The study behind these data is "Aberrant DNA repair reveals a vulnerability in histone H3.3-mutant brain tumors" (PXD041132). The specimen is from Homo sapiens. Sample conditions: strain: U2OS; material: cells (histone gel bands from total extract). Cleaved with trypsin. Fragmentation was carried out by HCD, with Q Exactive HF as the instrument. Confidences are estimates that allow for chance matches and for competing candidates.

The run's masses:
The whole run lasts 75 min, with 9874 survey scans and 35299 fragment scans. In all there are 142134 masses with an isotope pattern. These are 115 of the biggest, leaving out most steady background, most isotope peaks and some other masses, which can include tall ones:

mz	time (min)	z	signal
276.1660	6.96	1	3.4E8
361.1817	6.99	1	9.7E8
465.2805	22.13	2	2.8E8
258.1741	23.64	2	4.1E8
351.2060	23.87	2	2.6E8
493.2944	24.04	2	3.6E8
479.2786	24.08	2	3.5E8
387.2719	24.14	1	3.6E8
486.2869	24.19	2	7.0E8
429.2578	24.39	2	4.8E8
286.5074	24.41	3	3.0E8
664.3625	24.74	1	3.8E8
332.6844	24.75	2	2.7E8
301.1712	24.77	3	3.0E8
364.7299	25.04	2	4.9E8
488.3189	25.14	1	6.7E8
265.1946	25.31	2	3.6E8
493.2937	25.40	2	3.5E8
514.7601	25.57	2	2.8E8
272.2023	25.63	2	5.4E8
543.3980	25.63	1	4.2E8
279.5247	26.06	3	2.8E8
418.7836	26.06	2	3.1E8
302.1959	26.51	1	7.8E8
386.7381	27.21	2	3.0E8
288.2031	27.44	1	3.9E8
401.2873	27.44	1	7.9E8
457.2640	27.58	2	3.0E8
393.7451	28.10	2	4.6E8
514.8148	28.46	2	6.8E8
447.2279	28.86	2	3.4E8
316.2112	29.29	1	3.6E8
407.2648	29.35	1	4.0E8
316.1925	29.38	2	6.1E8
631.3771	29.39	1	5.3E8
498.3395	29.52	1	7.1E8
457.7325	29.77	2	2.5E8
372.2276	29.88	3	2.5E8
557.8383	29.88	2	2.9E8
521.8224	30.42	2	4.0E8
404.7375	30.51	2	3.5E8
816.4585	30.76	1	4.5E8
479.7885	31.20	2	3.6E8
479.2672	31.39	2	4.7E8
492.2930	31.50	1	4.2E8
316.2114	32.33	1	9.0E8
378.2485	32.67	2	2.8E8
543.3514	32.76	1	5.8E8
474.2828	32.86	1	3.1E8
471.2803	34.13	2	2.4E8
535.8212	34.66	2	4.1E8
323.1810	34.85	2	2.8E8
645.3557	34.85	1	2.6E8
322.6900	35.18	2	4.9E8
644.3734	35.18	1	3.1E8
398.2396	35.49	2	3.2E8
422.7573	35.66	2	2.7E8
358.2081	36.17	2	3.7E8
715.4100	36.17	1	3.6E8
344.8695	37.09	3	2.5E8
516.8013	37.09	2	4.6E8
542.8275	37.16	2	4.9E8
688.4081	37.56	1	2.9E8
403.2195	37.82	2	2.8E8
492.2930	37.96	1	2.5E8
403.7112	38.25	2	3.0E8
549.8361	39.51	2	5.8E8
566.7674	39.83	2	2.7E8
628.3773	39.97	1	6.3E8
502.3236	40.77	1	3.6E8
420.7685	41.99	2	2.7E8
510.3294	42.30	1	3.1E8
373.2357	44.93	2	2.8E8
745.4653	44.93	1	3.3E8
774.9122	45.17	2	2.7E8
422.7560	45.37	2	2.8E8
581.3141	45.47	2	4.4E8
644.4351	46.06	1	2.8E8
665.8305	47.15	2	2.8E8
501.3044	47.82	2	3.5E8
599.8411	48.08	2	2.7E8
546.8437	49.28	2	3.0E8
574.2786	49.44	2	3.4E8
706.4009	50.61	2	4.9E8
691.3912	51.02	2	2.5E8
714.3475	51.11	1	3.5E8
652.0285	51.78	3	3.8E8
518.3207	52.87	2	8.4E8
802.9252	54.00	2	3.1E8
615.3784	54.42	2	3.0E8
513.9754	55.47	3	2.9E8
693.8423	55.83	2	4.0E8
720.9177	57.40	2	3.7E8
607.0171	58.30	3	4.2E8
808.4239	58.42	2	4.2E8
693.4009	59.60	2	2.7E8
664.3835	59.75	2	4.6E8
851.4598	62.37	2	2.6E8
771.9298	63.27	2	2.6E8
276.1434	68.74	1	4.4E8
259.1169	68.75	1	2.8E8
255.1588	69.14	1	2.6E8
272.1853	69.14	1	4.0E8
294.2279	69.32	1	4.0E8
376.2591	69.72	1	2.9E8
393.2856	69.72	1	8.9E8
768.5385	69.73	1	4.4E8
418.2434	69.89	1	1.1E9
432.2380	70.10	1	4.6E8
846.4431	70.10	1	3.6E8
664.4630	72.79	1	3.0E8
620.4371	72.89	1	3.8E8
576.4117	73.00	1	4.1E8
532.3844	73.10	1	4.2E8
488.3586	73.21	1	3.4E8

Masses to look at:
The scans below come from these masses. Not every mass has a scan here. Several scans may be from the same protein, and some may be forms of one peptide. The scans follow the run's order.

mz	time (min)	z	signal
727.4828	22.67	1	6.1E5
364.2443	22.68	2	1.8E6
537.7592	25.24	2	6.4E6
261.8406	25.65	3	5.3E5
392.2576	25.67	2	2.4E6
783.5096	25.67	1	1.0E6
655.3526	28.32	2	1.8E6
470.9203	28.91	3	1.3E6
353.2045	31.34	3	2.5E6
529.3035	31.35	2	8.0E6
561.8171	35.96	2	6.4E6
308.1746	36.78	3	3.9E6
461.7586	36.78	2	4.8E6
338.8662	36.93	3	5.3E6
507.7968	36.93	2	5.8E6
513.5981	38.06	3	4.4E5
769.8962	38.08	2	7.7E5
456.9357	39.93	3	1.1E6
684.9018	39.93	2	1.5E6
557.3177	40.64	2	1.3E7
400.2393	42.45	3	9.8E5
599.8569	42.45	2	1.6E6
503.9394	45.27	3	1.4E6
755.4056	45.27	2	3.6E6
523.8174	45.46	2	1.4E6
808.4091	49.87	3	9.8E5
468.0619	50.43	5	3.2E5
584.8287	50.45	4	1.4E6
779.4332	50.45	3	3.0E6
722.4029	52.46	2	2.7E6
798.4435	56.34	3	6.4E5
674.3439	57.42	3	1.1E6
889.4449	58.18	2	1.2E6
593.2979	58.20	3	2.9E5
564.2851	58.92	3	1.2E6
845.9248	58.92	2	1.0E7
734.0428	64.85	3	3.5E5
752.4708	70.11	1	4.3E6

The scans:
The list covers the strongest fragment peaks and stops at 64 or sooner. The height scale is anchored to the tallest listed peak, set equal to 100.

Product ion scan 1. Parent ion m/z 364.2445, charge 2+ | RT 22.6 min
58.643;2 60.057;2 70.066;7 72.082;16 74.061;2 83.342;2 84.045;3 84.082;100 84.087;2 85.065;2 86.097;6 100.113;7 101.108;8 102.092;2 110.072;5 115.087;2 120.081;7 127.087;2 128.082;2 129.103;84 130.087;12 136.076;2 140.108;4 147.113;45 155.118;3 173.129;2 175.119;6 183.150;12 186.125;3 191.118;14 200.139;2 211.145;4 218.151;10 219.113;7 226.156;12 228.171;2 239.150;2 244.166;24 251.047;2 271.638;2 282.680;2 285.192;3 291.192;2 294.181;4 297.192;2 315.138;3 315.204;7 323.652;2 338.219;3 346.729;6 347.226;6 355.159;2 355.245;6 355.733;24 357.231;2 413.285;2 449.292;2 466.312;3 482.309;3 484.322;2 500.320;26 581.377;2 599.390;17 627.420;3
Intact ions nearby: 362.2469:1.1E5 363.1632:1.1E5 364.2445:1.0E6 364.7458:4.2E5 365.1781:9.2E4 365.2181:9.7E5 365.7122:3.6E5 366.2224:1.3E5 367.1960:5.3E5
Proposed peptide: KVGKAPK (confident)
Assigned peaks:
* 70.066 = immonium P
* 72.082 = immonium V
* 84.082 = immonium K-NH3
* 101.108 = a1
* 129.103 = y1-H2O
* 130.087 = y1-NH3
* 147.113 = y1
* 211.145 = b2-NH3
* 226.156 = y2-H2O
* 228.171 = b2
* 244.166 = y2
* 282.680 = b6-NH3^2+
* 285.192 = b3
* 291.192 = b6^2+
* 297.192 = y3-H2O
* 315.204 = y3
* 355.245 = parent-H2O^2+
* 355.733 = parent-NH3^2+
* 413.285 = b4
* 466.312 = b5-H2O
* 484.322 = b5
* 500.320 = y5
* 581.377 = b6
* 599.390 = y6

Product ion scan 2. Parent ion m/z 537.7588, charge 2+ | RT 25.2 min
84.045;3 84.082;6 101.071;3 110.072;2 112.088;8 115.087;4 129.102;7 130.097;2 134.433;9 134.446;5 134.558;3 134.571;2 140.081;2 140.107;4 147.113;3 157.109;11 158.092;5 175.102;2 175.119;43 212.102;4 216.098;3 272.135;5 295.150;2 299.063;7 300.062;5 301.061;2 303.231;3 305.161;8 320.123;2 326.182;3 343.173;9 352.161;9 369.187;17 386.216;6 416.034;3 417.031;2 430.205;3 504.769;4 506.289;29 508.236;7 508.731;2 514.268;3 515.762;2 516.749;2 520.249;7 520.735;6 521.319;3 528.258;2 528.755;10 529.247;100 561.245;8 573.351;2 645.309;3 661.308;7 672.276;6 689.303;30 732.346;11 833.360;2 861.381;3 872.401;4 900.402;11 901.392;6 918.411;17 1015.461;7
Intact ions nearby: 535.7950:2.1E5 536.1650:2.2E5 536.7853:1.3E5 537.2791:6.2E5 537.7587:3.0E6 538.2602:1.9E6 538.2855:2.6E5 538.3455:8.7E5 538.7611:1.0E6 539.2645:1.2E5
Proposed peptide: RGESMQPNR (confident)
Assigned peaks:
* 84.045 = immonium E-H2O
* 101.071 = immonium Q
* 112.088 = immonium R-NH3
* 157.109 = y1-H2O
* 158.092 = y1-NH3
* 175.119 = y1
* 212.102 = int. PN
* 272.135 = y2-NH3
* 343.173 = b3
* 369.187 = y3-NH3
* 386.216 = y3
* 430.205 = b4
* 514.268 = y4
* 528.755 = parent-H2O^2+
* 529.247 = parent-NH3^2+
* 561.245 = b5
* 645.309 = y5
* 661.308 = a6
* 672.276 = b6-NH3
* 689.303 = b6
* 732.346 = y6
* 861.381 = y7
* 872.401 = a8
* 900.402 = b8
* 901.392 = y8-NH3
* 918.411 = y8

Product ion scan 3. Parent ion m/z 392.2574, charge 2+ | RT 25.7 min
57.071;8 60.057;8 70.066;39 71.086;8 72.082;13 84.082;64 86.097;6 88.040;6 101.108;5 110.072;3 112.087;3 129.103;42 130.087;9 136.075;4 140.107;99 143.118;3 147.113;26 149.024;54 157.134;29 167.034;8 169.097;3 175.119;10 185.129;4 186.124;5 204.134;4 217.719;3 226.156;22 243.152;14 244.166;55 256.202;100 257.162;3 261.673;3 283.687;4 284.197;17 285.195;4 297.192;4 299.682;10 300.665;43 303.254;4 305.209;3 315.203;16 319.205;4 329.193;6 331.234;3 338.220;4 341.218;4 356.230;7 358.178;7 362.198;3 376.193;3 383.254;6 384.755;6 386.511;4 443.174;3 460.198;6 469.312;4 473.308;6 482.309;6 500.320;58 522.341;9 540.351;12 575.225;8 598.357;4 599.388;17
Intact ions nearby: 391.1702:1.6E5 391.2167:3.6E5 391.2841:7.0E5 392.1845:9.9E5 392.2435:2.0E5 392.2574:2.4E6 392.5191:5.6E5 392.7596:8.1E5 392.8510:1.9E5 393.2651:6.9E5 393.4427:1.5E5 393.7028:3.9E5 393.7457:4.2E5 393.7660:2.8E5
Compared with scan 1, the neutral mass is about 56.03 Da heavier. Shared peaks include that scan's y1, y2, y3, y5 and y6. Shifted by that mass, divided by the ion's charge: scan 1's b2 to 284.197, b3 to 341.218, b4 to 469.312, b5 to 540.351, b6^2+ to 319.205.
Proposed peptide: K(+56.03)VGKAPK (probable)
Assigned peaks:
* 70.066 = immonium P
* 72.082 = immonium V
* 84.082 = immonium K-NH3
* 101.108 = immonium K
* 129.103 = y1-H2O
* 130.087 = y1-NH3
* 147.113 = y1
* 157.134 = a1
* 169.097 = int. AP
* 186.124 = int. GK
* 226.156 = b4-H2O^2+
* 244.166 = y2
* 256.202 = a2
* 257.162 = int. GKA
* 261.673 = b5-H2O^2+
* 284.197 = b2
* 285.195 = int. VGK
* 297.192 = y3-H2O
* 315.203 = y3
* 319.205 = b6^2+
* 341.218 = b3
* 356.230 = int. VGKA
* 383.254 = parent-H2O^2+
* 469.312 = b4
* 500.320 = y5
* 522.341 = b5-H2O
* 540.351 = b5
* 599.388 = y6

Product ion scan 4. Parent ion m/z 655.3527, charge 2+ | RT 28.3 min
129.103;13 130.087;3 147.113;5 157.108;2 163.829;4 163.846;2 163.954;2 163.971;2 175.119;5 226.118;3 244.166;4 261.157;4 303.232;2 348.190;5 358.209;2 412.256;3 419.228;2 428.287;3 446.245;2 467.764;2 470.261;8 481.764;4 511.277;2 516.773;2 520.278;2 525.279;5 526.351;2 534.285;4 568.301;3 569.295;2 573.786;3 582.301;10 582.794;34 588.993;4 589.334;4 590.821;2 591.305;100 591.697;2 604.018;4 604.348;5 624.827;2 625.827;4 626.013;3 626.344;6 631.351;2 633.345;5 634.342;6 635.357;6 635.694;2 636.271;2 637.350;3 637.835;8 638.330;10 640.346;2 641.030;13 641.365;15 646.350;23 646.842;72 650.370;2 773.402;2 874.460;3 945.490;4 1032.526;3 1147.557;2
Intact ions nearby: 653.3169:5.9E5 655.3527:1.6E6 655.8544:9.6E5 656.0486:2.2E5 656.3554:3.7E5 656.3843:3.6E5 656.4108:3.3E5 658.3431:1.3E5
Proposed peptide: RRLSYNTASNK (confident)
Assigned peaks:
* 129.103 = y1-H2O
* 130.087 = y1-NH3
* 147.113 = y1
* 261.157 = y2
* 348.190 = y3
* 419.228 = y4
* 446.245 = b7^2+
* 481.764 = b8^2+
* 520.278 = y5
* 525.279 = b9^2+
* 568.301 = y10-H2O^2+
* 573.786 = b10-NH3^2+
* 582.301 = b10^2+
* 646.350 = parent-H2O^2+
* 646.842 = parent-NH3^2+
* 773.402 = b6-NH3
* 874.460 = b7-NH3
* 945.490 = b8-NH3
* 1032.526 = b9-NH3

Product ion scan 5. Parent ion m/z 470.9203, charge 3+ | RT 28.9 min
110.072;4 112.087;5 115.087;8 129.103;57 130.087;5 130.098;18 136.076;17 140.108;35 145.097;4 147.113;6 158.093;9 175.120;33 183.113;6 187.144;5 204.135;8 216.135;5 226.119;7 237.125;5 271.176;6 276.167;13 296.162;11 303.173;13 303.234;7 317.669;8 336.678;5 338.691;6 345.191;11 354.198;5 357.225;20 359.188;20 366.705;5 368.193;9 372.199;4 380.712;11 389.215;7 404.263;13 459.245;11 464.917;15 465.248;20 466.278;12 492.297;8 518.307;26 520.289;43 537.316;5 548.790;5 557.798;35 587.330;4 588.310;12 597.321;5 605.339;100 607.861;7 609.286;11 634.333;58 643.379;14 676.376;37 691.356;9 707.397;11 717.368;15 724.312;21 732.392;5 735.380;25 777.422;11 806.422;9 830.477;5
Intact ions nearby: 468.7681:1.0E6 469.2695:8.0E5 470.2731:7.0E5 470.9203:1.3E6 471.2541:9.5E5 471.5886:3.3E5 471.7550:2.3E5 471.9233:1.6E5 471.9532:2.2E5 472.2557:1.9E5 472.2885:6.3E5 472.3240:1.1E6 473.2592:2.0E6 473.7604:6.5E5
Proposed peptide: RLSYNTASNKTR (confident)
Assigned peaks:
* 112.087 = immonium R-NH3
* 136.076 = immonium Y
* 158.093 = y1-NH3
* 175.120 = y1
* 276.167 = y2
* 303.173 = y5^2+
* 317.669 = b5^2+
* 338.691 = y6^2+
* 357.225 = b3
* 359.188 = b6-H2O^2+
* 368.193 = b6^2+
* 389.215 = y7^2+
* 404.263 = y3
* 464.917 = parent-H2O^3+
* 465.248 = parent-NH3^3+
* 492.297 = a4
* 518.307 = y4
* 520.289 = b4
* 587.330 = y5-H2O
* 588.310 = y5-NH3
* 605.339 = y5
* 634.333 = b5
* 676.376 = y6
* 717.368 = b6-H2O
* 735.380 = b6
* 777.422 = y7
* 806.422 = b7

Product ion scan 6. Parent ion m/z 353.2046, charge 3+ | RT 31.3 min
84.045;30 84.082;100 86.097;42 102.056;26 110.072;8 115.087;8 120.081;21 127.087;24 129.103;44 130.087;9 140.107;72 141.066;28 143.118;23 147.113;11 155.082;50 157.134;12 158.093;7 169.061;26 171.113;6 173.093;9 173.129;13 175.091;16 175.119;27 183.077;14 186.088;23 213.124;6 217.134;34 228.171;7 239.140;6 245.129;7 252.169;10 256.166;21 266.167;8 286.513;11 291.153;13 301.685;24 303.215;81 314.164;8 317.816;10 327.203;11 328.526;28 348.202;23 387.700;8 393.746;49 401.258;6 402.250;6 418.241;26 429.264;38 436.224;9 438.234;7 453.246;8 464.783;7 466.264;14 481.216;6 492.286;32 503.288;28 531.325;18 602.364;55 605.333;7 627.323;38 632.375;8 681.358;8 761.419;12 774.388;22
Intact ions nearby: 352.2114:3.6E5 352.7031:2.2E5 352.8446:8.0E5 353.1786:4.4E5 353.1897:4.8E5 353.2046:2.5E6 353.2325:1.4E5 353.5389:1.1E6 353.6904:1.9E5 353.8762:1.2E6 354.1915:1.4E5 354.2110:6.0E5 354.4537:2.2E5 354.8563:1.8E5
Proposed peptide: EAAK(+56.03)ALDKR (probable)
Assigned peaks:
* 84.045 = immonium E-H2O
* 84.082 = immonium K-NH3
* 86.097 = immonium L/I
* 102.056 = a1
* 158.093 = y1-NH3
* 173.093 = a2
* 175.119 = y1
* 183.077 = b2-H2O
* 266.167 = y4^2+
* 286.513 = y7^3+
* 301.685 = y5^2+
* 303.215 = y2
* 327.203 = int. AAK(+56.03)
* 393.746 = y6^2+
* 418.241 = y3
* 429.264 = y7^2+
* 438.234 = b4-H2O
* 464.783 = y8^2+
* 531.325 = y4
* 602.364 = y5

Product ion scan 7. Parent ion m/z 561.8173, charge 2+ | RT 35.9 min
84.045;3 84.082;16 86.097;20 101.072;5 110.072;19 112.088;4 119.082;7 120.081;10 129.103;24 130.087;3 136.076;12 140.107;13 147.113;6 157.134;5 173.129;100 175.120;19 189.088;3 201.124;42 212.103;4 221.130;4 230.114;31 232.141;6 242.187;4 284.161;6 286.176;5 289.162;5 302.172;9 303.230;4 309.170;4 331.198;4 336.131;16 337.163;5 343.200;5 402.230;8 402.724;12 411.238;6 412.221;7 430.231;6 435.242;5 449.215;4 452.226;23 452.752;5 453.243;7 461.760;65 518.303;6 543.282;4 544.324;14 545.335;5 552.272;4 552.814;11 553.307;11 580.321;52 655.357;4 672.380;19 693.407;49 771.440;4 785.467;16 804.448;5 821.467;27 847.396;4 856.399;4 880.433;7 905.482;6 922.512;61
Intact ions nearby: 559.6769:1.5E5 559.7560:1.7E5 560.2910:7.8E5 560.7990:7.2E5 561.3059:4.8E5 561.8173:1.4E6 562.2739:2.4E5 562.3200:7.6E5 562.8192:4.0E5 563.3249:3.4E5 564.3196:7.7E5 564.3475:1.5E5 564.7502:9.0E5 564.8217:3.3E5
Proposed peptide: SITQIKYNR (confident)
Assigned peaks:
* 84.045 = immonium Q-NH3
* 84.082 = immonium K-NH3
* 86.097 = immonium L/I
* 101.072 = immonium Q
* 112.088 = immonium R-NH3
* 136.076 = immonium Y
* 173.129 = a2
* 175.120 = y1
* 201.124 = b2
* 212.103 = int. TQ-H2O
* 230.114 = int. TQ
* 242.187 = int. IK
* 284.161 = b3-H2O
* 289.162 = y2
* 302.172 = b3
* 343.200 = int. ITQ
* 402.724 = y6-NH3^2+
* 411.238 = y6^2+
* 412.221 = b4-H2O
* 430.231 = b4
* 452.226 = y3
* 452.752 = y7-H2O^2+
* 453.243 = y7-NH3^2+
* 461.760 = y7^2+
* 518.303 = y8^2+
* 552.814 = parent-H2O^2+
* 553.307 = parent-NH3^2+
* 580.321 = y4
* 693.407 = y5
* 821.467 = y6
* 905.482 = y7-NH3
* 922.512 = y7

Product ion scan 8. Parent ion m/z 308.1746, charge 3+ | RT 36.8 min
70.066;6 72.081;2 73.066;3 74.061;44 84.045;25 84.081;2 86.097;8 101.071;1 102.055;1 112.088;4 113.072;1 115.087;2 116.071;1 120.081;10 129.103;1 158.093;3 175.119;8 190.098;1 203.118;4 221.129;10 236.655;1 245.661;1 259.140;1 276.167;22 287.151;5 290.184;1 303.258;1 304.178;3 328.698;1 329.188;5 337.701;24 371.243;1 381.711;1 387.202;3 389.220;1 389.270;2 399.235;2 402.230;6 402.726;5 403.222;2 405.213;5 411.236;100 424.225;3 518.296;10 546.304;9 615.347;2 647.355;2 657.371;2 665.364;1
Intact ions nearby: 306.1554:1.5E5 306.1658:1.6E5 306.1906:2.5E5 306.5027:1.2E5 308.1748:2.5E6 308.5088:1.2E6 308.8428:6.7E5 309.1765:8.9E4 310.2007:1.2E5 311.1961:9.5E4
Proposed peptide: TFRIETR (confident)
Assigned peaks:
* 74.061 = a1
* 84.045 = immonium E-H2O
* 86.097 = immonium L/I
* 102.055 = immonium E
* 112.088 = immonium R-NH3
* 120.081 = immonium F
* 158.093 = y1-NH3
* 175.119 = y1
* 203.118 = b3^2+
* 221.129 = a2
* 259.140 = y2-NH3
* 276.167 = y2
* 304.178 = int. FR
* 328.698 = y5-H2O^2+
* 329.188 = y5-NH3^2+
* 337.701 = y5^2+
* 387.202 = y3-H2O
* 399.235 = int. RIE
* 402.230 = y6-H2O^2+
* 402.726 = y6-NH3^2+
* 405.213 = y3
* 411.236 = y6^2+
* 518.296 = y4
* 546.304 = int. FRIE
* 647.355 = b5
* 657.371 = y5-NH3

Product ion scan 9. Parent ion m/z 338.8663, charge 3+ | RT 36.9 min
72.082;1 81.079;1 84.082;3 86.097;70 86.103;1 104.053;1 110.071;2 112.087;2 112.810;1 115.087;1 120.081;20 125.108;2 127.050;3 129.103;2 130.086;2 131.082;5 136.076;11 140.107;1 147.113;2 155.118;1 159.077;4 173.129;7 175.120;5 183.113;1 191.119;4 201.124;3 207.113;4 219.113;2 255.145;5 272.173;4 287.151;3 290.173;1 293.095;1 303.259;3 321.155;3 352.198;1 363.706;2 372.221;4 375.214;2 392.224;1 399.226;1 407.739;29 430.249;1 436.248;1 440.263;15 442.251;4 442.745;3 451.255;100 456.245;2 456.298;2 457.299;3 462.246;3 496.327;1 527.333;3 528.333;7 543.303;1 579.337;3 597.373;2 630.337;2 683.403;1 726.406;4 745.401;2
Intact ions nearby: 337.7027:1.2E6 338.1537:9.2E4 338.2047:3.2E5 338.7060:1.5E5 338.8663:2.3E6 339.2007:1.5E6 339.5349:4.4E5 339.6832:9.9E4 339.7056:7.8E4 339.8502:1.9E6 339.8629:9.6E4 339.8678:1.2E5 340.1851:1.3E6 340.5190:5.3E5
Proposed peptide: LSAFRPAPR (confident)
Assigned peaks:
* 86.097 = immonium L/I
* 112.087 = immonium R-NH3
* 120.081 = immonium F
* 131.082 = int. SA-CO
* 159.077 = int. SA
* 173.129 = a2
* 175.120 = y1
* 183.113 = b2-H2O
* 191.119 = int. AF-CO
* 201.124 = b2
* 219.113 = int. AF
* 255.145 = y2-NH3
* 272.173 = y2
* 290.173 = y5-NH3^2+
* 375.214 = int. AFR
* 399.226 = y7-NH3^2+
* 407.739 = y7^2+
* 440.263 = y4
* 442.251 = y8-H2O^2+
* 442.745 = y8-NH3^2+
* 451.255 = y8^2+
* 462.246 = int. SAFR
* 579.337 = y5-NH3

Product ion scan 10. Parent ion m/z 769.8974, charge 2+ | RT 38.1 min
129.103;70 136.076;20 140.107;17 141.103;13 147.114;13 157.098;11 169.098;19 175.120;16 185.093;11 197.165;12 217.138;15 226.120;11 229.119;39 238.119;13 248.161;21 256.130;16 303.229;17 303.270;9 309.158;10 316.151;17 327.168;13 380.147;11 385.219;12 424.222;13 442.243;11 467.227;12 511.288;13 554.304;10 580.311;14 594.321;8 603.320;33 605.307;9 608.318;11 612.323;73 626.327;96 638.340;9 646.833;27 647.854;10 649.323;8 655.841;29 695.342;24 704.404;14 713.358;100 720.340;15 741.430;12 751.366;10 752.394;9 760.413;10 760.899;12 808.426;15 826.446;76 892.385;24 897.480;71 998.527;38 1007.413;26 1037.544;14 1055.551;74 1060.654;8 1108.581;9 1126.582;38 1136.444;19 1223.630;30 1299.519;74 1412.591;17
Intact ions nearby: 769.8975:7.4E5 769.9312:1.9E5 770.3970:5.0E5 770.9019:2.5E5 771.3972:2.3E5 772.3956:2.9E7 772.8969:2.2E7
Proposed peptide: LDSPAGTALSPSGHTK (confident)
Assigned peaks:
* 129.103 = y1-H2O
* 141.103 = int. PA-CO
* 147.114 = y1
* 157.098 = int. SP-CO
* 169.098 = int. PA
* 185.093 = int. SP
* 226.120 = int. PAG
* 229.119 = b2
* 238.119 = int. SPA-H2O
* 248.161 = y2
* 256.130 = int. SPA
* 316.151 = b3
* 327.168 = int. PAGT
* 385.219 = y3
* 442.243 = y4
* 511.288 = int. PAGTAL
* 603.320 = y13-H2O^2+
* 608.318 = y6-H2O
* 612.323 = y13^2+
* 626.327 = y6
* 646.833 = y14-H2O^2+
* 655.841 = y14^2+
* 695.342 = b8-H2O
* 760.899 = parent-H2O^2+
* 808.426 = b9-H2O
* 897.480 = y9
* 998.527 = y10
* 1037.544 = y11-H2O
* 1055.551 = y11
* 1108.581 = y12-H2O
* 1126.582 = y12
* 1223.630 = y13

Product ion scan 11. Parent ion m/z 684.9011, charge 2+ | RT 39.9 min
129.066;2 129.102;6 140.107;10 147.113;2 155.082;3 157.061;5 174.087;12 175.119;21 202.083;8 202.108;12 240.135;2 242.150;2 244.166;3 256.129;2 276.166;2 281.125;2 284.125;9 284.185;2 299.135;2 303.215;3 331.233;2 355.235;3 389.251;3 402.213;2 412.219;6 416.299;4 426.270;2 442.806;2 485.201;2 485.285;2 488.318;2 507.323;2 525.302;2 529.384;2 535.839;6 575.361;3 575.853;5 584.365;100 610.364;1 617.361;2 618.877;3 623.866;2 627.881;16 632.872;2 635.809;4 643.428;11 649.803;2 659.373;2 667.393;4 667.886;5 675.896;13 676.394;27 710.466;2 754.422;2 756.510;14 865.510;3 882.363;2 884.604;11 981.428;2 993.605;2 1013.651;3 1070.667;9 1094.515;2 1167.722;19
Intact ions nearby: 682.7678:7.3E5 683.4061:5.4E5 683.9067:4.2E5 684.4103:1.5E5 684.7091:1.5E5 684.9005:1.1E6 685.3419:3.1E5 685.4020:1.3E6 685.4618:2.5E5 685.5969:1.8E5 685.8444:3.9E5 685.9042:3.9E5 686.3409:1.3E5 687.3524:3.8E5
Proposed peptide: NSPGEKINLLKR (confident)
Assigned peaks:
* 155.082 = int. PG
* 174.087 = a2
* 175.119 = y1
* 202.083 = b2
* 281.125 = b3-H2O
* 284.125 = int. PGE
* 299.135 = b3
* 303.215 = y2
* 412.219 = int. PGEK
* 416.299 = y3
* 442.806 = y7^2+
* 485.201 = b5
* 507.323 = y8^2+
* 525.302 = int. PGEKI
* 529.384 = y4
* 535.839 = y9^2+
* 575.361 = y10-H2O^2+
* 575.853 = y10-NH3^2+
* 584.365 = y10^2+
* 618.877 = y11-H2O^2+
* 627.881 = y11^2+
* 643.428 = y5
* 675.896 = parent-H2O^2+
* 676.394 = parent-NH3^2+
* 756.510 = y6
* 884.604 = y7
* 1013.651 = y8
* 1070.667 = y9
* 1167.722 = y10

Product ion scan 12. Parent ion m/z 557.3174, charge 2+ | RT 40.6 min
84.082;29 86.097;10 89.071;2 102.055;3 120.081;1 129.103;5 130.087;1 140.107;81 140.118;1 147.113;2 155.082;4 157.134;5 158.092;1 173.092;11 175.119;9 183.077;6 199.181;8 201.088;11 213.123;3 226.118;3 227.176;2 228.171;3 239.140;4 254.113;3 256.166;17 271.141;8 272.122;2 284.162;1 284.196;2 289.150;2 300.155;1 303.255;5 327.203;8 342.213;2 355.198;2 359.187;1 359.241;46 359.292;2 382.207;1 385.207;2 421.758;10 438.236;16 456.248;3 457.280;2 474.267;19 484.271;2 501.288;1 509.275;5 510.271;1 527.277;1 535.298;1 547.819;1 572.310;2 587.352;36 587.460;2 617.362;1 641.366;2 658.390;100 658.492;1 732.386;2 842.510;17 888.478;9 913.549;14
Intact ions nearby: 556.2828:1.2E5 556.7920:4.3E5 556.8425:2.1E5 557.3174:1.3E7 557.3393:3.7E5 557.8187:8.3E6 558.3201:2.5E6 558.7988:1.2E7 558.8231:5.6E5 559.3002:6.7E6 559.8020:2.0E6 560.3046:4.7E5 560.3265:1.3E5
Compared with scan 6, this peptide measures about 56.03 Da heavier. Recurring here: that scan's y1. Moved by the same mass, divided by the ion's charge: that scan's y2 to 359.241, y3 to 474.267, y4 to 587.352, y5 to 658.390, y6^2+ to 421.758.
Proposed peptide: EAAK(+56.03)ALDK(+56.03)R (probable)
Assigned peaks:
* 86.097 = immonium L/I
* 102.055 = a1
* 158.092 = y1-NH3
* 173.092 = a2
* 175.119 = y1
* 183.077 = b2-H2O
* 201.088 = b2
* 228.171 = int. AK(+56.03)-CO
* 254.113 = b3-H2O
* 256.166 = int. AK(+56.03)
* 272.122 = b3
* 300.155 = int. DK(+56.03)
* 327.203 = int. AAK(+56.03)
* 342.213 = y2-NH3
* 359.241 = y2
* 421.758 = y6^2+
* 438.236 = b4-H2O
* 456.248 = b4
* 457.280 = y7^2+
* 474.267 = y3
* 509.275 = b5-H2O
* 587.352 = y4
* 641.366 = y5-NH3
* 658.390 = y5
* 842.510 = y6
* 913.549 = y7

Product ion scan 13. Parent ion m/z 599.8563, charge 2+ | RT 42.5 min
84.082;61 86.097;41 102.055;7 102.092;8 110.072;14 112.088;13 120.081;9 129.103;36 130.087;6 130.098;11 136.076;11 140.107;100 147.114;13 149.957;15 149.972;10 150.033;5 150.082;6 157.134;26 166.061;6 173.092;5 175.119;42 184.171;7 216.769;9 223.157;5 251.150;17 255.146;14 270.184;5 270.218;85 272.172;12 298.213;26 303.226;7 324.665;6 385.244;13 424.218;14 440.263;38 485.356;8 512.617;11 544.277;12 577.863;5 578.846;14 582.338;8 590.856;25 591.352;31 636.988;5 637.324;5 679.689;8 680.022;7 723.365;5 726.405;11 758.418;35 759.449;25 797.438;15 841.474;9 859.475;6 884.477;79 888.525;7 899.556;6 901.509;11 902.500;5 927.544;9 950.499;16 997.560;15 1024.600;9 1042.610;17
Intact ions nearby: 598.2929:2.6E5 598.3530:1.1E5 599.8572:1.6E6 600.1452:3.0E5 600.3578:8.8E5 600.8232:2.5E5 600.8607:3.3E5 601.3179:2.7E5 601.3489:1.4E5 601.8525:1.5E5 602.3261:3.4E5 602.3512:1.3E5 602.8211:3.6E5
Against scan 9, this peptide measures about 184.12 Da heavier. Recurring here: that scan's y1, y2 and y4. Shifted by that mass: that scan's b2 to 385.244 (b3 here).
Proposed peptide: K(+56.03)LSAFRPAPR (probable)
Assigned peaks:
* 86.097 = immonium L/I
* 112.088 = immonium R-NH3
* 120.081 = immonium F
* 157.134 = a1
* 175.119 = y1
* 255.146 = y2-NH3
* 270.218 = a2
* 272.172 = y2
* 298.213 = b2
* 385.244 = b3
* 440.263 = y4
* 590.856 = parent-H2O^2+
* 591.352 = parent-NH3^2+
* 726.405 = y6-NH3
* 759.449 = b6
* 797.438 = y7-NH3
* 884.477 = y8-NH3
* 901.509 = y8
* 927.544 = b8
* 997.560 = y9-NH3
* 1024.600 = b9

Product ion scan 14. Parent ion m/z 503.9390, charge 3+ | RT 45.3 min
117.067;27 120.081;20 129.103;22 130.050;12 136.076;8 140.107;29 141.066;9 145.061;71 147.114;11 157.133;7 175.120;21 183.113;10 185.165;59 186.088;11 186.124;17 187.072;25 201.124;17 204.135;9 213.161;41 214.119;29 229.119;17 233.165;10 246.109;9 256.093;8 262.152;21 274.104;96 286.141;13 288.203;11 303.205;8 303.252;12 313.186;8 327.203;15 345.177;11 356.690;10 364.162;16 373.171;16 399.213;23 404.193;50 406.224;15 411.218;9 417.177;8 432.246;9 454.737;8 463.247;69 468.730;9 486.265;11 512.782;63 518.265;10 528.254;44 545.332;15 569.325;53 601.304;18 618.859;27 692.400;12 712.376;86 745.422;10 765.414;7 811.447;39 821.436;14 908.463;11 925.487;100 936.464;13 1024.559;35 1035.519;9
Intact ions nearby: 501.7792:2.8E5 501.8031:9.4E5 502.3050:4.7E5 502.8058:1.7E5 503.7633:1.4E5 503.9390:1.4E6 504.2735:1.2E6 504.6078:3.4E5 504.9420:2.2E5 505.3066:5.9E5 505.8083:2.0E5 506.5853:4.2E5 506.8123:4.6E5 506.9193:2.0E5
Proposed peptide: SGEVLVNVK(+56.03)EHSR (probable)
Assigned peaks:
* 117.067 = a2
* 145.061 = b2
* 175.120 = y1
* 185.165 = int. VL-CO
* 186.124 = int. VN-CO
* 187.072 = int. GE
* 201.124 = int. EV-CO
* 213.161 = int. VL
* 214.119 = int. VN
* 229.119 = int. EV
* 246.109 = a3
* 256.093 = b3-H2O
* 262.152 = y2
* 274.104 = b3
* 286.141 = int. GEV
* 313.186 = int. VNV
* 327.203 = int. LVN
* 345.177 = a4
* 356.690 = y5^2+
* 373.171 = b4
* 399.213 = y3
* 406.224 = y6^2+
* 454.737 = y7-NH3^2+
* 463.247 = y7^2+
* 512.782 = y8^2+
* 528.254 = y4
* 569.325 = y9^2+
* 618.859 = y10^2+
* 712.376 = y5
* 811.447 = y6
* 908.463 = y7-NH3
* 925.487 = y7
* 1024.559 = y8

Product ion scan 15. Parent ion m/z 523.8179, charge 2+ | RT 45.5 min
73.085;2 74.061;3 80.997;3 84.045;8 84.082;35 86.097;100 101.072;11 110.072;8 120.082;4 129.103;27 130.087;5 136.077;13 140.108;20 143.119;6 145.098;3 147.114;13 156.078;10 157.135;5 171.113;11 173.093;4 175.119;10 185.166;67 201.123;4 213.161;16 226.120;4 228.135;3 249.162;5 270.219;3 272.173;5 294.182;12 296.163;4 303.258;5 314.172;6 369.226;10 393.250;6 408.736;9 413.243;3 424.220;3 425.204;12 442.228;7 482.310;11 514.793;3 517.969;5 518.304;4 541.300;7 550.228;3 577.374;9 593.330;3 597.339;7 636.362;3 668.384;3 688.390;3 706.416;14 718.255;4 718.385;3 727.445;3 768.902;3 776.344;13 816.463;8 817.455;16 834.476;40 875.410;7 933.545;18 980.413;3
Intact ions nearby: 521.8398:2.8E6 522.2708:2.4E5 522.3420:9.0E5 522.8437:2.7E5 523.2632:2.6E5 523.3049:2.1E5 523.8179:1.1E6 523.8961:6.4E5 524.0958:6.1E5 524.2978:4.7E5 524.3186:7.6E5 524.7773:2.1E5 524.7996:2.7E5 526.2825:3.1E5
Proposed peptide: IVQEK(+56.03)VFK (probable)
Assigned peaks:
* 84.045 = immonium E-H2O
* 84.082 = immonium K-NH3
* 86.097 = immonium L/I
* 101.072 = immonium Q
* 120.082 = immonium F
* 129.103 = y1-H2O
* 130.087 = y1-NH3
* 147.114 = y1
* 185.166 = a2
* 213.161 = b2
* 228.135 = int. VQ
* 294.182 = y2
* 296.163 = int. EK(+56.03)-H2O
* 314.172 = int. EK(+56.03)
* 393.250 = y3
* 408.736 = y6-H2O^2+
* 413.243 = int. EK(+56.03)V
* 541.300 = int. VQEK(+56.03)
* 577.374 = y4
* 706.416 = y5
* 816.463 = y6-H2O
* 817.455 = y6-NH3
* 834.476 = y6
* 933.545 = y7

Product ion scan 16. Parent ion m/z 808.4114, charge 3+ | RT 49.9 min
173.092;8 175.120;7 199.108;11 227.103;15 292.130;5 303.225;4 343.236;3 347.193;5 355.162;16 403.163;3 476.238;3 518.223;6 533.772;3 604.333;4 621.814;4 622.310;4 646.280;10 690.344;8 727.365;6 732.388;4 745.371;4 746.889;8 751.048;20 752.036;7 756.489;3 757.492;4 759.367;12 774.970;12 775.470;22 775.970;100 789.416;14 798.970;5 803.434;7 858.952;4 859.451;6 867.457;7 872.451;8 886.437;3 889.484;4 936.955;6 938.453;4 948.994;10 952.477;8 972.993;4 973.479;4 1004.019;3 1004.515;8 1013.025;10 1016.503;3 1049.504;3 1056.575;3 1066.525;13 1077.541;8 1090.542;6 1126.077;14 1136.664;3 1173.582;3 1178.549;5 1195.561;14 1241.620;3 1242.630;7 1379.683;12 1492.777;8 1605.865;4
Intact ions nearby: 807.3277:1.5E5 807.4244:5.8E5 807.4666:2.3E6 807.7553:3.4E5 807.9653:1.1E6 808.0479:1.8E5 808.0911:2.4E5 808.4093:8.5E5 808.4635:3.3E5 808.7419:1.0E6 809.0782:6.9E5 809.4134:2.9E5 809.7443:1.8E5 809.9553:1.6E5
Proposed peptide: ATPEQYQILK(+56.03)ENYGQKEAEK (probable)
Assigned peaks:
* 173.092 = b2
* 347.193 = y3
* 355.162 = int. PEQ
* 476.238 = y4
* 518.223 = int. PEQY
* 533.772 = y9^2+
* 604.333 = y5
* 690.344 = y11^2+
* 727.365 = b12-H2O^2+
* 732.388 = y6
* 746.889 = y12^2+
* 751.048 = y18^3+
* 759.367 = int. PEQYQI
* 789.416 = y7
* 803.434 = y13^2+
* 858.952 = y14-NH3^2+
* 859.451 = y14-NH3^2+ 13C
* 867.457 = y14^2+
* 948.994 = y15^2+
* 952.477 = y8
* 1004.019 = y16-H2O^2+
* 1004.515 = y16-NH3^2+
* 1013.025 = y16^2+
* 1049.504 = y9-NH3
* 1066.525 = y9
* 1077.541 = y17^2+
* 1126.077 = y18^2+
* 1178.549 = y10-NH3
* 1195.561 = y10
* 1379.683 = y11
* 1492.777 = y12
* 1605.865 = y13

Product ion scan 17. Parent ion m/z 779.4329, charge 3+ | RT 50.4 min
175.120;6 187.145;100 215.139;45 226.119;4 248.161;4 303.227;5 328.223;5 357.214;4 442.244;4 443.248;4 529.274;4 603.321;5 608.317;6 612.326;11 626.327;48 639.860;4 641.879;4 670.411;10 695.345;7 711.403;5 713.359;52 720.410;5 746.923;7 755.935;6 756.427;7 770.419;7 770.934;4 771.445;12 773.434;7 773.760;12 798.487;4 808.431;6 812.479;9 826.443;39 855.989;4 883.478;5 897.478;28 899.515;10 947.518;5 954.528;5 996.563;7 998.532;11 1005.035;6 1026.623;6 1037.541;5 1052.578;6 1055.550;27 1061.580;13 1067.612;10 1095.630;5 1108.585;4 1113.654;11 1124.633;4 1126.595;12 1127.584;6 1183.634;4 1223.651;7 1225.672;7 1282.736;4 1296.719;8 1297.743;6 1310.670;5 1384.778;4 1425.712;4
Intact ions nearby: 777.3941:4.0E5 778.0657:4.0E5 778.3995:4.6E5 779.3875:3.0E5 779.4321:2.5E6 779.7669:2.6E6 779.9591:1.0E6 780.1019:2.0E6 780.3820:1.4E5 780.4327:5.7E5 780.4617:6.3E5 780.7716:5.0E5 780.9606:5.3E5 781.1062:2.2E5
Relative to scan 10, this peptide measures about 797.50 Da heavier. The peaks in common include that scan's y4, y6, y9, y10, y11, y12, y13 and y13^2+. Shifted by that mass: scan 10's b2 to 1026.623 (b9 here), b3 to 1113.654 (b10 here).
Proposed peptide: TILDKVKLDSPAGTALSPSGHTK (confident)
Assigned peaks:
* 187.145 = a2
* 215.139 = b2
* 226.119 = int. PAG
* 248.161 = y2
* 328.223 = b3
* 357.214 = int. LDK
* 442.244 = y4
* 443.248 = b4
* 529.274 = y5
* 603.321 = y13-H2O^2+
* 608.317 = y6-H2O
* 612.326 = y13^2+
* 626.327 = y6
* 670.411 = b6
* 695.345 = y7-H2O
* 711.403 = b14-H2O^2+
* 713.359 = y7
* 720.410 = b14^2+
* 746.923 = b15-H2O^2+
* 755.935 = b15^2+
* 773.434 = parent-H2O^3+
* 773.760 = parent-NH3^3+
* 808.431 = y8-H2O
* 812.479 = b16^2+
* 826.443 = y8
* 855.989 = b17^2+
* 883.478 = y18^2+
* 897.478 = y9
* 947.518 = y19^2+
* 998.532 = y10
* 1005.035 = y20^2+
* 1026.623 = b9
* 1037.541 = y11-H2O
* 1052.578 = y21-H2O^2+
* 1055.550 = y11
* 1061.580 = y21^2+
* 1095.630 = b10-H2O
* 1108.585 = y12-H2O
* 1113.654 = b10
* 1126.595 = y12
* 1223.651 = y13
* 1310.670 = y14
* 1425.712 = y15

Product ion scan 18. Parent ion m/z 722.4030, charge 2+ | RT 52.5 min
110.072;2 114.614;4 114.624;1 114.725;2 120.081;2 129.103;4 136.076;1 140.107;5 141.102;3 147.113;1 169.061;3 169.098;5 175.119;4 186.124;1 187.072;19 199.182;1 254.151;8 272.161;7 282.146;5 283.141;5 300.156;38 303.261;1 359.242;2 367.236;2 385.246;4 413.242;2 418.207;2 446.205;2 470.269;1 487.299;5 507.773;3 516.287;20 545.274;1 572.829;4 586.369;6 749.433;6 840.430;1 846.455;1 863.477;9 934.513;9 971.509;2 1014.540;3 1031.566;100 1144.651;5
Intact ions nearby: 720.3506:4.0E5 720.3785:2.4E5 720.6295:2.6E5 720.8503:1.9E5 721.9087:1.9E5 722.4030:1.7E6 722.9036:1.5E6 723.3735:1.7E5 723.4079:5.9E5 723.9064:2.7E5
Proposed peptide: EGIIPANYVQK(+56.03)R (probable)
Assigned peaks:
* 136.076 = immonium Y
* 141.102 = int. PA-CO
* 169.061 = b2-H2O
* 169.098 = int. PA
* 175.119 = y1
* 187.072 = b2
* 272.161 = a3
* 282.146 = b3-H2O
* 283.141 = int. PAN
* 300.156 = b3
* 359.242 = y2
* 385.246 = a4
* 413.242 = b4
* 446.205 = int. PANY
* 470.269 = y3-NH3
* 487.299 = y3
* 507.773 = y8-NH3^2+
* 516.287 = y8^2+
* 545.274 = int. PANYV
* 572.829 = y9^2+
* 586.369 = y4
* 749.433 = y5
* 840.430 = b8-H2O
* 846.455 = y6-NH3
* 863.477 = y6
* 934.513 = y7
* 1014.540 = y8-NH3
* 1031.566 = y8
* 1144.651 = y9

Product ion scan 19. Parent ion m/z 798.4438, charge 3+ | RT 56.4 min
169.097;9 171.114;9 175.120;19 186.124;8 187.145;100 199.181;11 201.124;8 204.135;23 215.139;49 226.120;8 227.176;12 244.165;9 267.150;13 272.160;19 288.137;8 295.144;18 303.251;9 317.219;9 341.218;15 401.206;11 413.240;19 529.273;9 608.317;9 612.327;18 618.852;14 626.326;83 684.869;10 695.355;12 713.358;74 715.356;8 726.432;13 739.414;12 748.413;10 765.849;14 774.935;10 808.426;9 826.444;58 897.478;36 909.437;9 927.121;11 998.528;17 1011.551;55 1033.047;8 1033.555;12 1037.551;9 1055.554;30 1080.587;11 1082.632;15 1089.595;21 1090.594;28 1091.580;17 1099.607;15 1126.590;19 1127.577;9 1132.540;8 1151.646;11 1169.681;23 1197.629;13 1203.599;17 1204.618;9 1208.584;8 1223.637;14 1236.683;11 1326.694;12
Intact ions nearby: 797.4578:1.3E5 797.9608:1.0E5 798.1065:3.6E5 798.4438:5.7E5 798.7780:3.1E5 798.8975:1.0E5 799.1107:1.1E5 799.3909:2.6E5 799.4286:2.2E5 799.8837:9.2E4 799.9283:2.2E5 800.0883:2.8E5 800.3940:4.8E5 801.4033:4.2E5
Proposed peptide: TILDK(+56.03)VKLDSPAGTALSPSGHTK with an M+1 precursor (likely) or TILDKVK(+56.03)LDSPAGTALSPSGHTK with an M+1 precursor (unlikely)
Assigned peaks under the best match:
* 169.097 = int. PA
* 187.145 = a2
* 199.181 = int. IL-CO
* 201.124 = int. LS
* 215.139 = b2
* 226.120 = int. PAG
* 227.176 = int. IL
* 272.160 = int. ALS
* 413.240 = int. LDK(+56.03)
* 529.273 = y5
* 608.317 = y6-H2O
* 612.327 = y13^2+
* 626.326 = y6
* 695.355 = y7-H2O
* 713.358 = y7
* 739.414 = b14-H2O^2+
* 774.935 = b15-H2O^2+
* 808.426 = y8-H2O
* 826.444 = y8
* 897.478 = y9
* 998.528 = y10
* 1033.047 = y20^2+
* 1033.555 = y20^2+ 13C
* 1055.554 = y11
* 1080.587 = y21-H2O^2+
* 1089.595 = y21^2+
* 1126.590 = y12
* 1169.681 = b10
* 1223.637 = y13

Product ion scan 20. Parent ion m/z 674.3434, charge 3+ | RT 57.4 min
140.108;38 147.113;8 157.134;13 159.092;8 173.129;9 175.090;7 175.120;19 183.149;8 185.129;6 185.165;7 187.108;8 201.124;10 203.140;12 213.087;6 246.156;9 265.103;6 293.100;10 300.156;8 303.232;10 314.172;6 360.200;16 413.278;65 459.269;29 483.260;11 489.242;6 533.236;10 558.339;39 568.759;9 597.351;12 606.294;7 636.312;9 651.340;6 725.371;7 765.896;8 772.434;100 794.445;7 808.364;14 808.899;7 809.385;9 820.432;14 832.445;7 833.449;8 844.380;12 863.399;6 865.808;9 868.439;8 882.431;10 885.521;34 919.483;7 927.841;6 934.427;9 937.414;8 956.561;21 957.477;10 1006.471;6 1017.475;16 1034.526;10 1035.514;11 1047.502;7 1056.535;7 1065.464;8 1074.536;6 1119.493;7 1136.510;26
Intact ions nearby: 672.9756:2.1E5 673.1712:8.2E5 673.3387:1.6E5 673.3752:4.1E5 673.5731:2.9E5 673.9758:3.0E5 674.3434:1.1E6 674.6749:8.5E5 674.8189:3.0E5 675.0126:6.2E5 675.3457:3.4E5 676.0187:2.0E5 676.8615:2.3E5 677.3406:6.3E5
Proposed peptide: AMKGFGTDEQAIVDVVANR (confident)
Assigned peaks:
* 157.134 = int. AI-CO
* 175.090 = a2
* 175.120 = y1
* 185.129 = int. AI
* 314.172 = int. VDV
* 360.200 = y3
* 459.269 = y4
* 533.236 = b10^2+
* 558.339 = y5
* 568.759 = b11^2+
* 772.434 = y7
* 808.364 = b8
* 808.899 = y15-NH3^2+
* 885.521 = y8
* 937.414 = b9
* 956.561 = y9
* 1065.464 = b10
* 1119.493 = b11-NH3
* 1136.510 = b11

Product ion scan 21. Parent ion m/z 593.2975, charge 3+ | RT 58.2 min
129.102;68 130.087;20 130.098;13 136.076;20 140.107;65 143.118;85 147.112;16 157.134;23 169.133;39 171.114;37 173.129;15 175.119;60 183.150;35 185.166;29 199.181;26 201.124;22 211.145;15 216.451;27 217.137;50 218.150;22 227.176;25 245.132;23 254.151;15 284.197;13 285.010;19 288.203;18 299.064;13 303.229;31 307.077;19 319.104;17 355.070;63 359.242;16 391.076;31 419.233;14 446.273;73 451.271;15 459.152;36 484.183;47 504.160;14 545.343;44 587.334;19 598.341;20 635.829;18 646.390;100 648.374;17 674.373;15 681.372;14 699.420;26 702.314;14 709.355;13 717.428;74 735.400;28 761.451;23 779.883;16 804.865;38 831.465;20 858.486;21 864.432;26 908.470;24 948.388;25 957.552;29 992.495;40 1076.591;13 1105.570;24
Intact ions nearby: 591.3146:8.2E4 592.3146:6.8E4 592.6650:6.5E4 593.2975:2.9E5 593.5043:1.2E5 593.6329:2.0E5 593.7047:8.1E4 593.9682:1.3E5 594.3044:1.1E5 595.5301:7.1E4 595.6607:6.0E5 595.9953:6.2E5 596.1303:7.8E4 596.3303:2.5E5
Proposed peptide: IMASSPDMDLATVSALR (confident)
Assigned peaks:
* 175.119 = y1
* 217.137 = a2
* 245.132 = b2
* 288.203 = y2
* 359.242 = y3
* 446.273 = y4
* 459.152 = int. PDMD
* 545.343 = y5
* 635.829 = y12-H2O^2+
* 646.390 = y6
* 699.420 = y7-H2O
* 702.314 = b7
* 717.428 = y7
* 948.388 = b9
* 1076.591 = y10

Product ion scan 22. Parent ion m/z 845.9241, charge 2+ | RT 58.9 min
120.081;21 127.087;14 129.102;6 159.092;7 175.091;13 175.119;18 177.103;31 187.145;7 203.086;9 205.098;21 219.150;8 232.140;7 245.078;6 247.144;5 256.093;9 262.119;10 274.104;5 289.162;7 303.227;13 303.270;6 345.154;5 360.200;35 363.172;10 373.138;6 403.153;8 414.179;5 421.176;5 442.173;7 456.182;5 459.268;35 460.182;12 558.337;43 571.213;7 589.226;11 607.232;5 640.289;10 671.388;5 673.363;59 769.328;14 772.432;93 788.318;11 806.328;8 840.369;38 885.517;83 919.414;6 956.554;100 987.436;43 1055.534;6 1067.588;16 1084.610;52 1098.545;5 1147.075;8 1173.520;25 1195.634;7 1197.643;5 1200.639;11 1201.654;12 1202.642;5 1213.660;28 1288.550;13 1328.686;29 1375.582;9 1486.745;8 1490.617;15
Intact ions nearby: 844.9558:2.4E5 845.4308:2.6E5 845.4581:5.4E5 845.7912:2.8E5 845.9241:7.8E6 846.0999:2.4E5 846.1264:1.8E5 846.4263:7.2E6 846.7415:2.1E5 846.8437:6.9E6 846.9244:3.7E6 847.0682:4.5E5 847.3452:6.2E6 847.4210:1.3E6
Compared with scan 20, the neutral mass is about 330.17 Da lighter. The peaks in common include that scan's y1, y3, y4, y5, y7, y8 and y9. Moved by the same mass: scan 20's b9 to 607.232 (b6 here), b11 to 806.328 (b8 here).
Proposed peptide: GFGTDEQAIVDVVANR (confident)
Assigned peaks:
* 120.081 = immonium F
* 175.119 = y1
* 177.103 = a2
* 205.098 = b2
* 245.078 = int. DE
* 256.093 = int. GTD-H2O
* 262.119 = b3
* 274.104 = int. GTD
* 289.162 = y2
* 345.154 = b4-H2O
* 360.200 = y3
* 363.172 = b4
* 373.138 = int. DEQ
* 421.176 = int. FGTD
* 459.268 = y4
* 460.182 = b5-H2O
* 558.337 = y5
* 589.226 = b6-H2O
* 607.232 = b6
* 673.363 = y6
* 772.432 = y7
* 788.318 = b8-H2O
* 806.328 = b8
* 885.517 = y8
* 919.414 = b9
* 956.554 = y9
* 1067.588 = y10-NH3
* 1084.610 = y10
* 1195.634 = y11-H2O
* 1213.660 = y11
* 1328.686 = y12
* 1486.745 = y14
Further peaks fit a co-eluting peptide: AMDSDWFAENYMGR [z=2] - b2 203.086, y2 232.140, y5 640.289, y6 769.328, y7 840.369, y8 987.436, y9 1173.520, y10 1288.550, y11 1375.582

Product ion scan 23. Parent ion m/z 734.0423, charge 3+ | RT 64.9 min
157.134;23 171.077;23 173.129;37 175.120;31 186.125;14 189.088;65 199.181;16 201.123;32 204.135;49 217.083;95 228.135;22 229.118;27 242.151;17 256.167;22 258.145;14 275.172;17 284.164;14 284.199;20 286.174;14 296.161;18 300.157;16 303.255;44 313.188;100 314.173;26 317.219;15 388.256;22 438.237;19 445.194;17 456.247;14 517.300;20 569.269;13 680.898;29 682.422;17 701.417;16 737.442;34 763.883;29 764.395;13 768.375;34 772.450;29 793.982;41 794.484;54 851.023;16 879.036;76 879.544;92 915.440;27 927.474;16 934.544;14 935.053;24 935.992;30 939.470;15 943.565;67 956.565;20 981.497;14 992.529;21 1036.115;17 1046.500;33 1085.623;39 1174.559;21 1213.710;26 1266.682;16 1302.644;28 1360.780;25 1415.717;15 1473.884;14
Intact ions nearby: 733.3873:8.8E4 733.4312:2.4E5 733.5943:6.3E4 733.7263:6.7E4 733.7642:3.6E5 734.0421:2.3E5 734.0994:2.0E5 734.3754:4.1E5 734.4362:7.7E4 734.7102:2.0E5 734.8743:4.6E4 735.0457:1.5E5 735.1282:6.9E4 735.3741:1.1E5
Proposed peptide: SEIDLVQIKQMFAQMYQK (confident)
Assigned peaks:
* 189.088 = a2
* 217.083 = b2
* 258.145 = y2-NH3
* 275.172 = y2
* 438.237 = y3
* 445.194 = b4
* 456.247 = int. DLVQ
* 569.269 = y4
* 763.883 = y12-NH3^2+
* 768.375 = y6
* 915.440 = y7
* 927.474 = y15-NH3^2+
* 935.992 = y15^2+
* 992.529 = y16^2+
* 1046.500 = y8
* 1174.559 = y9
* 1302.644 = y10
* 1415.717 = y11

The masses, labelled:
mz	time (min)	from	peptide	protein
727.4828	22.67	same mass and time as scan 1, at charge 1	KVGKAPK	RPL34
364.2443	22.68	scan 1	KVGKAPK	RPL34
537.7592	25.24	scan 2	RGESMQPNR	EIF3G
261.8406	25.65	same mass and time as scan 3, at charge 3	K(+56.03)VGKAPK	RPL34
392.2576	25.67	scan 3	K(+56.03)VGKAPK	RPL34
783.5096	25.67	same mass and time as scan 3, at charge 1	K(+56.03)VGKAPK	RPL34
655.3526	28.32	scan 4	RRLSYNTASNK	RPL34
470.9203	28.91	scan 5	RLSYNTASNKTR	RPL34
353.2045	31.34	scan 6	EAAK(+56.03)ALDKR	RPS12
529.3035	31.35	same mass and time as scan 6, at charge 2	EAAK(+56.03)ALDKR	RPS12
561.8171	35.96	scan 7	SITQIKYNR	EIF3I
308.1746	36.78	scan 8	TFRIETR	EIF3G (or a close relative)
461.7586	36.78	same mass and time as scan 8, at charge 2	TFRIETR	EIF3G (or a close relative)
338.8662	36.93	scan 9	LSAFRPAPR	PYCR1
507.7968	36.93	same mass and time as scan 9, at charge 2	LSAFRPAPR	PYCR1
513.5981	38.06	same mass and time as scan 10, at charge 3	LDSPAGTALSPSGHTK	PYCR1
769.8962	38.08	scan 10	LDSPAGTALSPSGHTK	PYCR1
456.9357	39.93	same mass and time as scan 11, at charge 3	NSPGEKINLLKR	PRKRA
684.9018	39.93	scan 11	NSPGEKINLLKR	PRKRA
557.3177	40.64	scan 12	EAAK(+56.03)ALDK(+56.03)R	RPS12
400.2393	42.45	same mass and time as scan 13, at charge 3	K(+56.03)LSAFRPAPR	PYCR1
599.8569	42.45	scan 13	K(+56.03)LSAFRPAPR	PYCR1
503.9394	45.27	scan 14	SGEVLVNVK(+56.03)EHSR	EIF3I
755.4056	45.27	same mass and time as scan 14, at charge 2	SGEVLVNVK(+56.03)EHSR	EIF3I
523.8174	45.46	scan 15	IVQEK(+56.03)VFK	IGBP1 (or a close relative)
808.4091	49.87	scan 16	ATPEQYQILK(+56.03)ENYGQKEAEK	FDPS
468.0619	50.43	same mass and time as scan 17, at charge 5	TILDKVKLDSPAGTALSPSGHTK	PYCR1
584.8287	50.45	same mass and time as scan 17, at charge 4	TILDKVKLDSPAGTALSPSGHTK	PYCR1
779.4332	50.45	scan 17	TILDKVKLDSPAGTALSPSGHTK	PYCR1
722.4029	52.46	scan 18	EGIIPANYVQK(+56.03)R	CSK
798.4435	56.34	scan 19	TILDK(+56.03)VKLDSPAGTALSPSGHTK with an M+1 precursor (uncertain)	PYCR1, if the peptide is right
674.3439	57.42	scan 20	AMKGFGTDEQAIVDVVANR	ANXA7
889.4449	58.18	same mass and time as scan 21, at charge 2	IMASSPDMDLATVSALR	PYCR1
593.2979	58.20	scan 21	IMASSPDMDLATVSALR	PYCR1
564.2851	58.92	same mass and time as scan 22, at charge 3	GFGTDEQAIVDVVANR	ANXA7
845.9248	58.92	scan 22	GFGTDEQAIVDVVANR	ANXA7
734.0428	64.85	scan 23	SEIDLVQIKQMFAQMYQK	ANXA7
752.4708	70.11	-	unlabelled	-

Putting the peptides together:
- Scans 1, 3, 4 and 5: 3 peptides of Large ribosomal subunit protein eL34 (RPL34, P49207). These scans cover residues 9-21 and 37-43 of its 117 residues.
- Scans 2 and 8: 2 peptides of Eukaryotic translation initiation factor 3 subunit G (EIF3G, O75821). These scans cover residues 84-90 and 225-233 of its 320 residues. 1 of the peptides could also come from a close relative.
- Scans 7 and 14: 2 peptides of Eukaryotic translation initiation factor 3 subunit I (EIF3I, Q13347). These scans cover residues 12-20 and 177-189 of its 325 residues.
- Scans 9, 10, 13, 17 and 21: 5 peptides of Pyrroline-5-carboxylate reductase 1, mitochondrial (PYCR1, P32322). These scans cover residues 30-46, 107-116 and 285-307 of its 319 residues. Scan 19 may belong here too.
- Scans 20, 22 and 23: 3 peptides of Annexin A7 (ANXA7, P20073). These scans cover residues 197-215 and 447-464 of its 488 residues.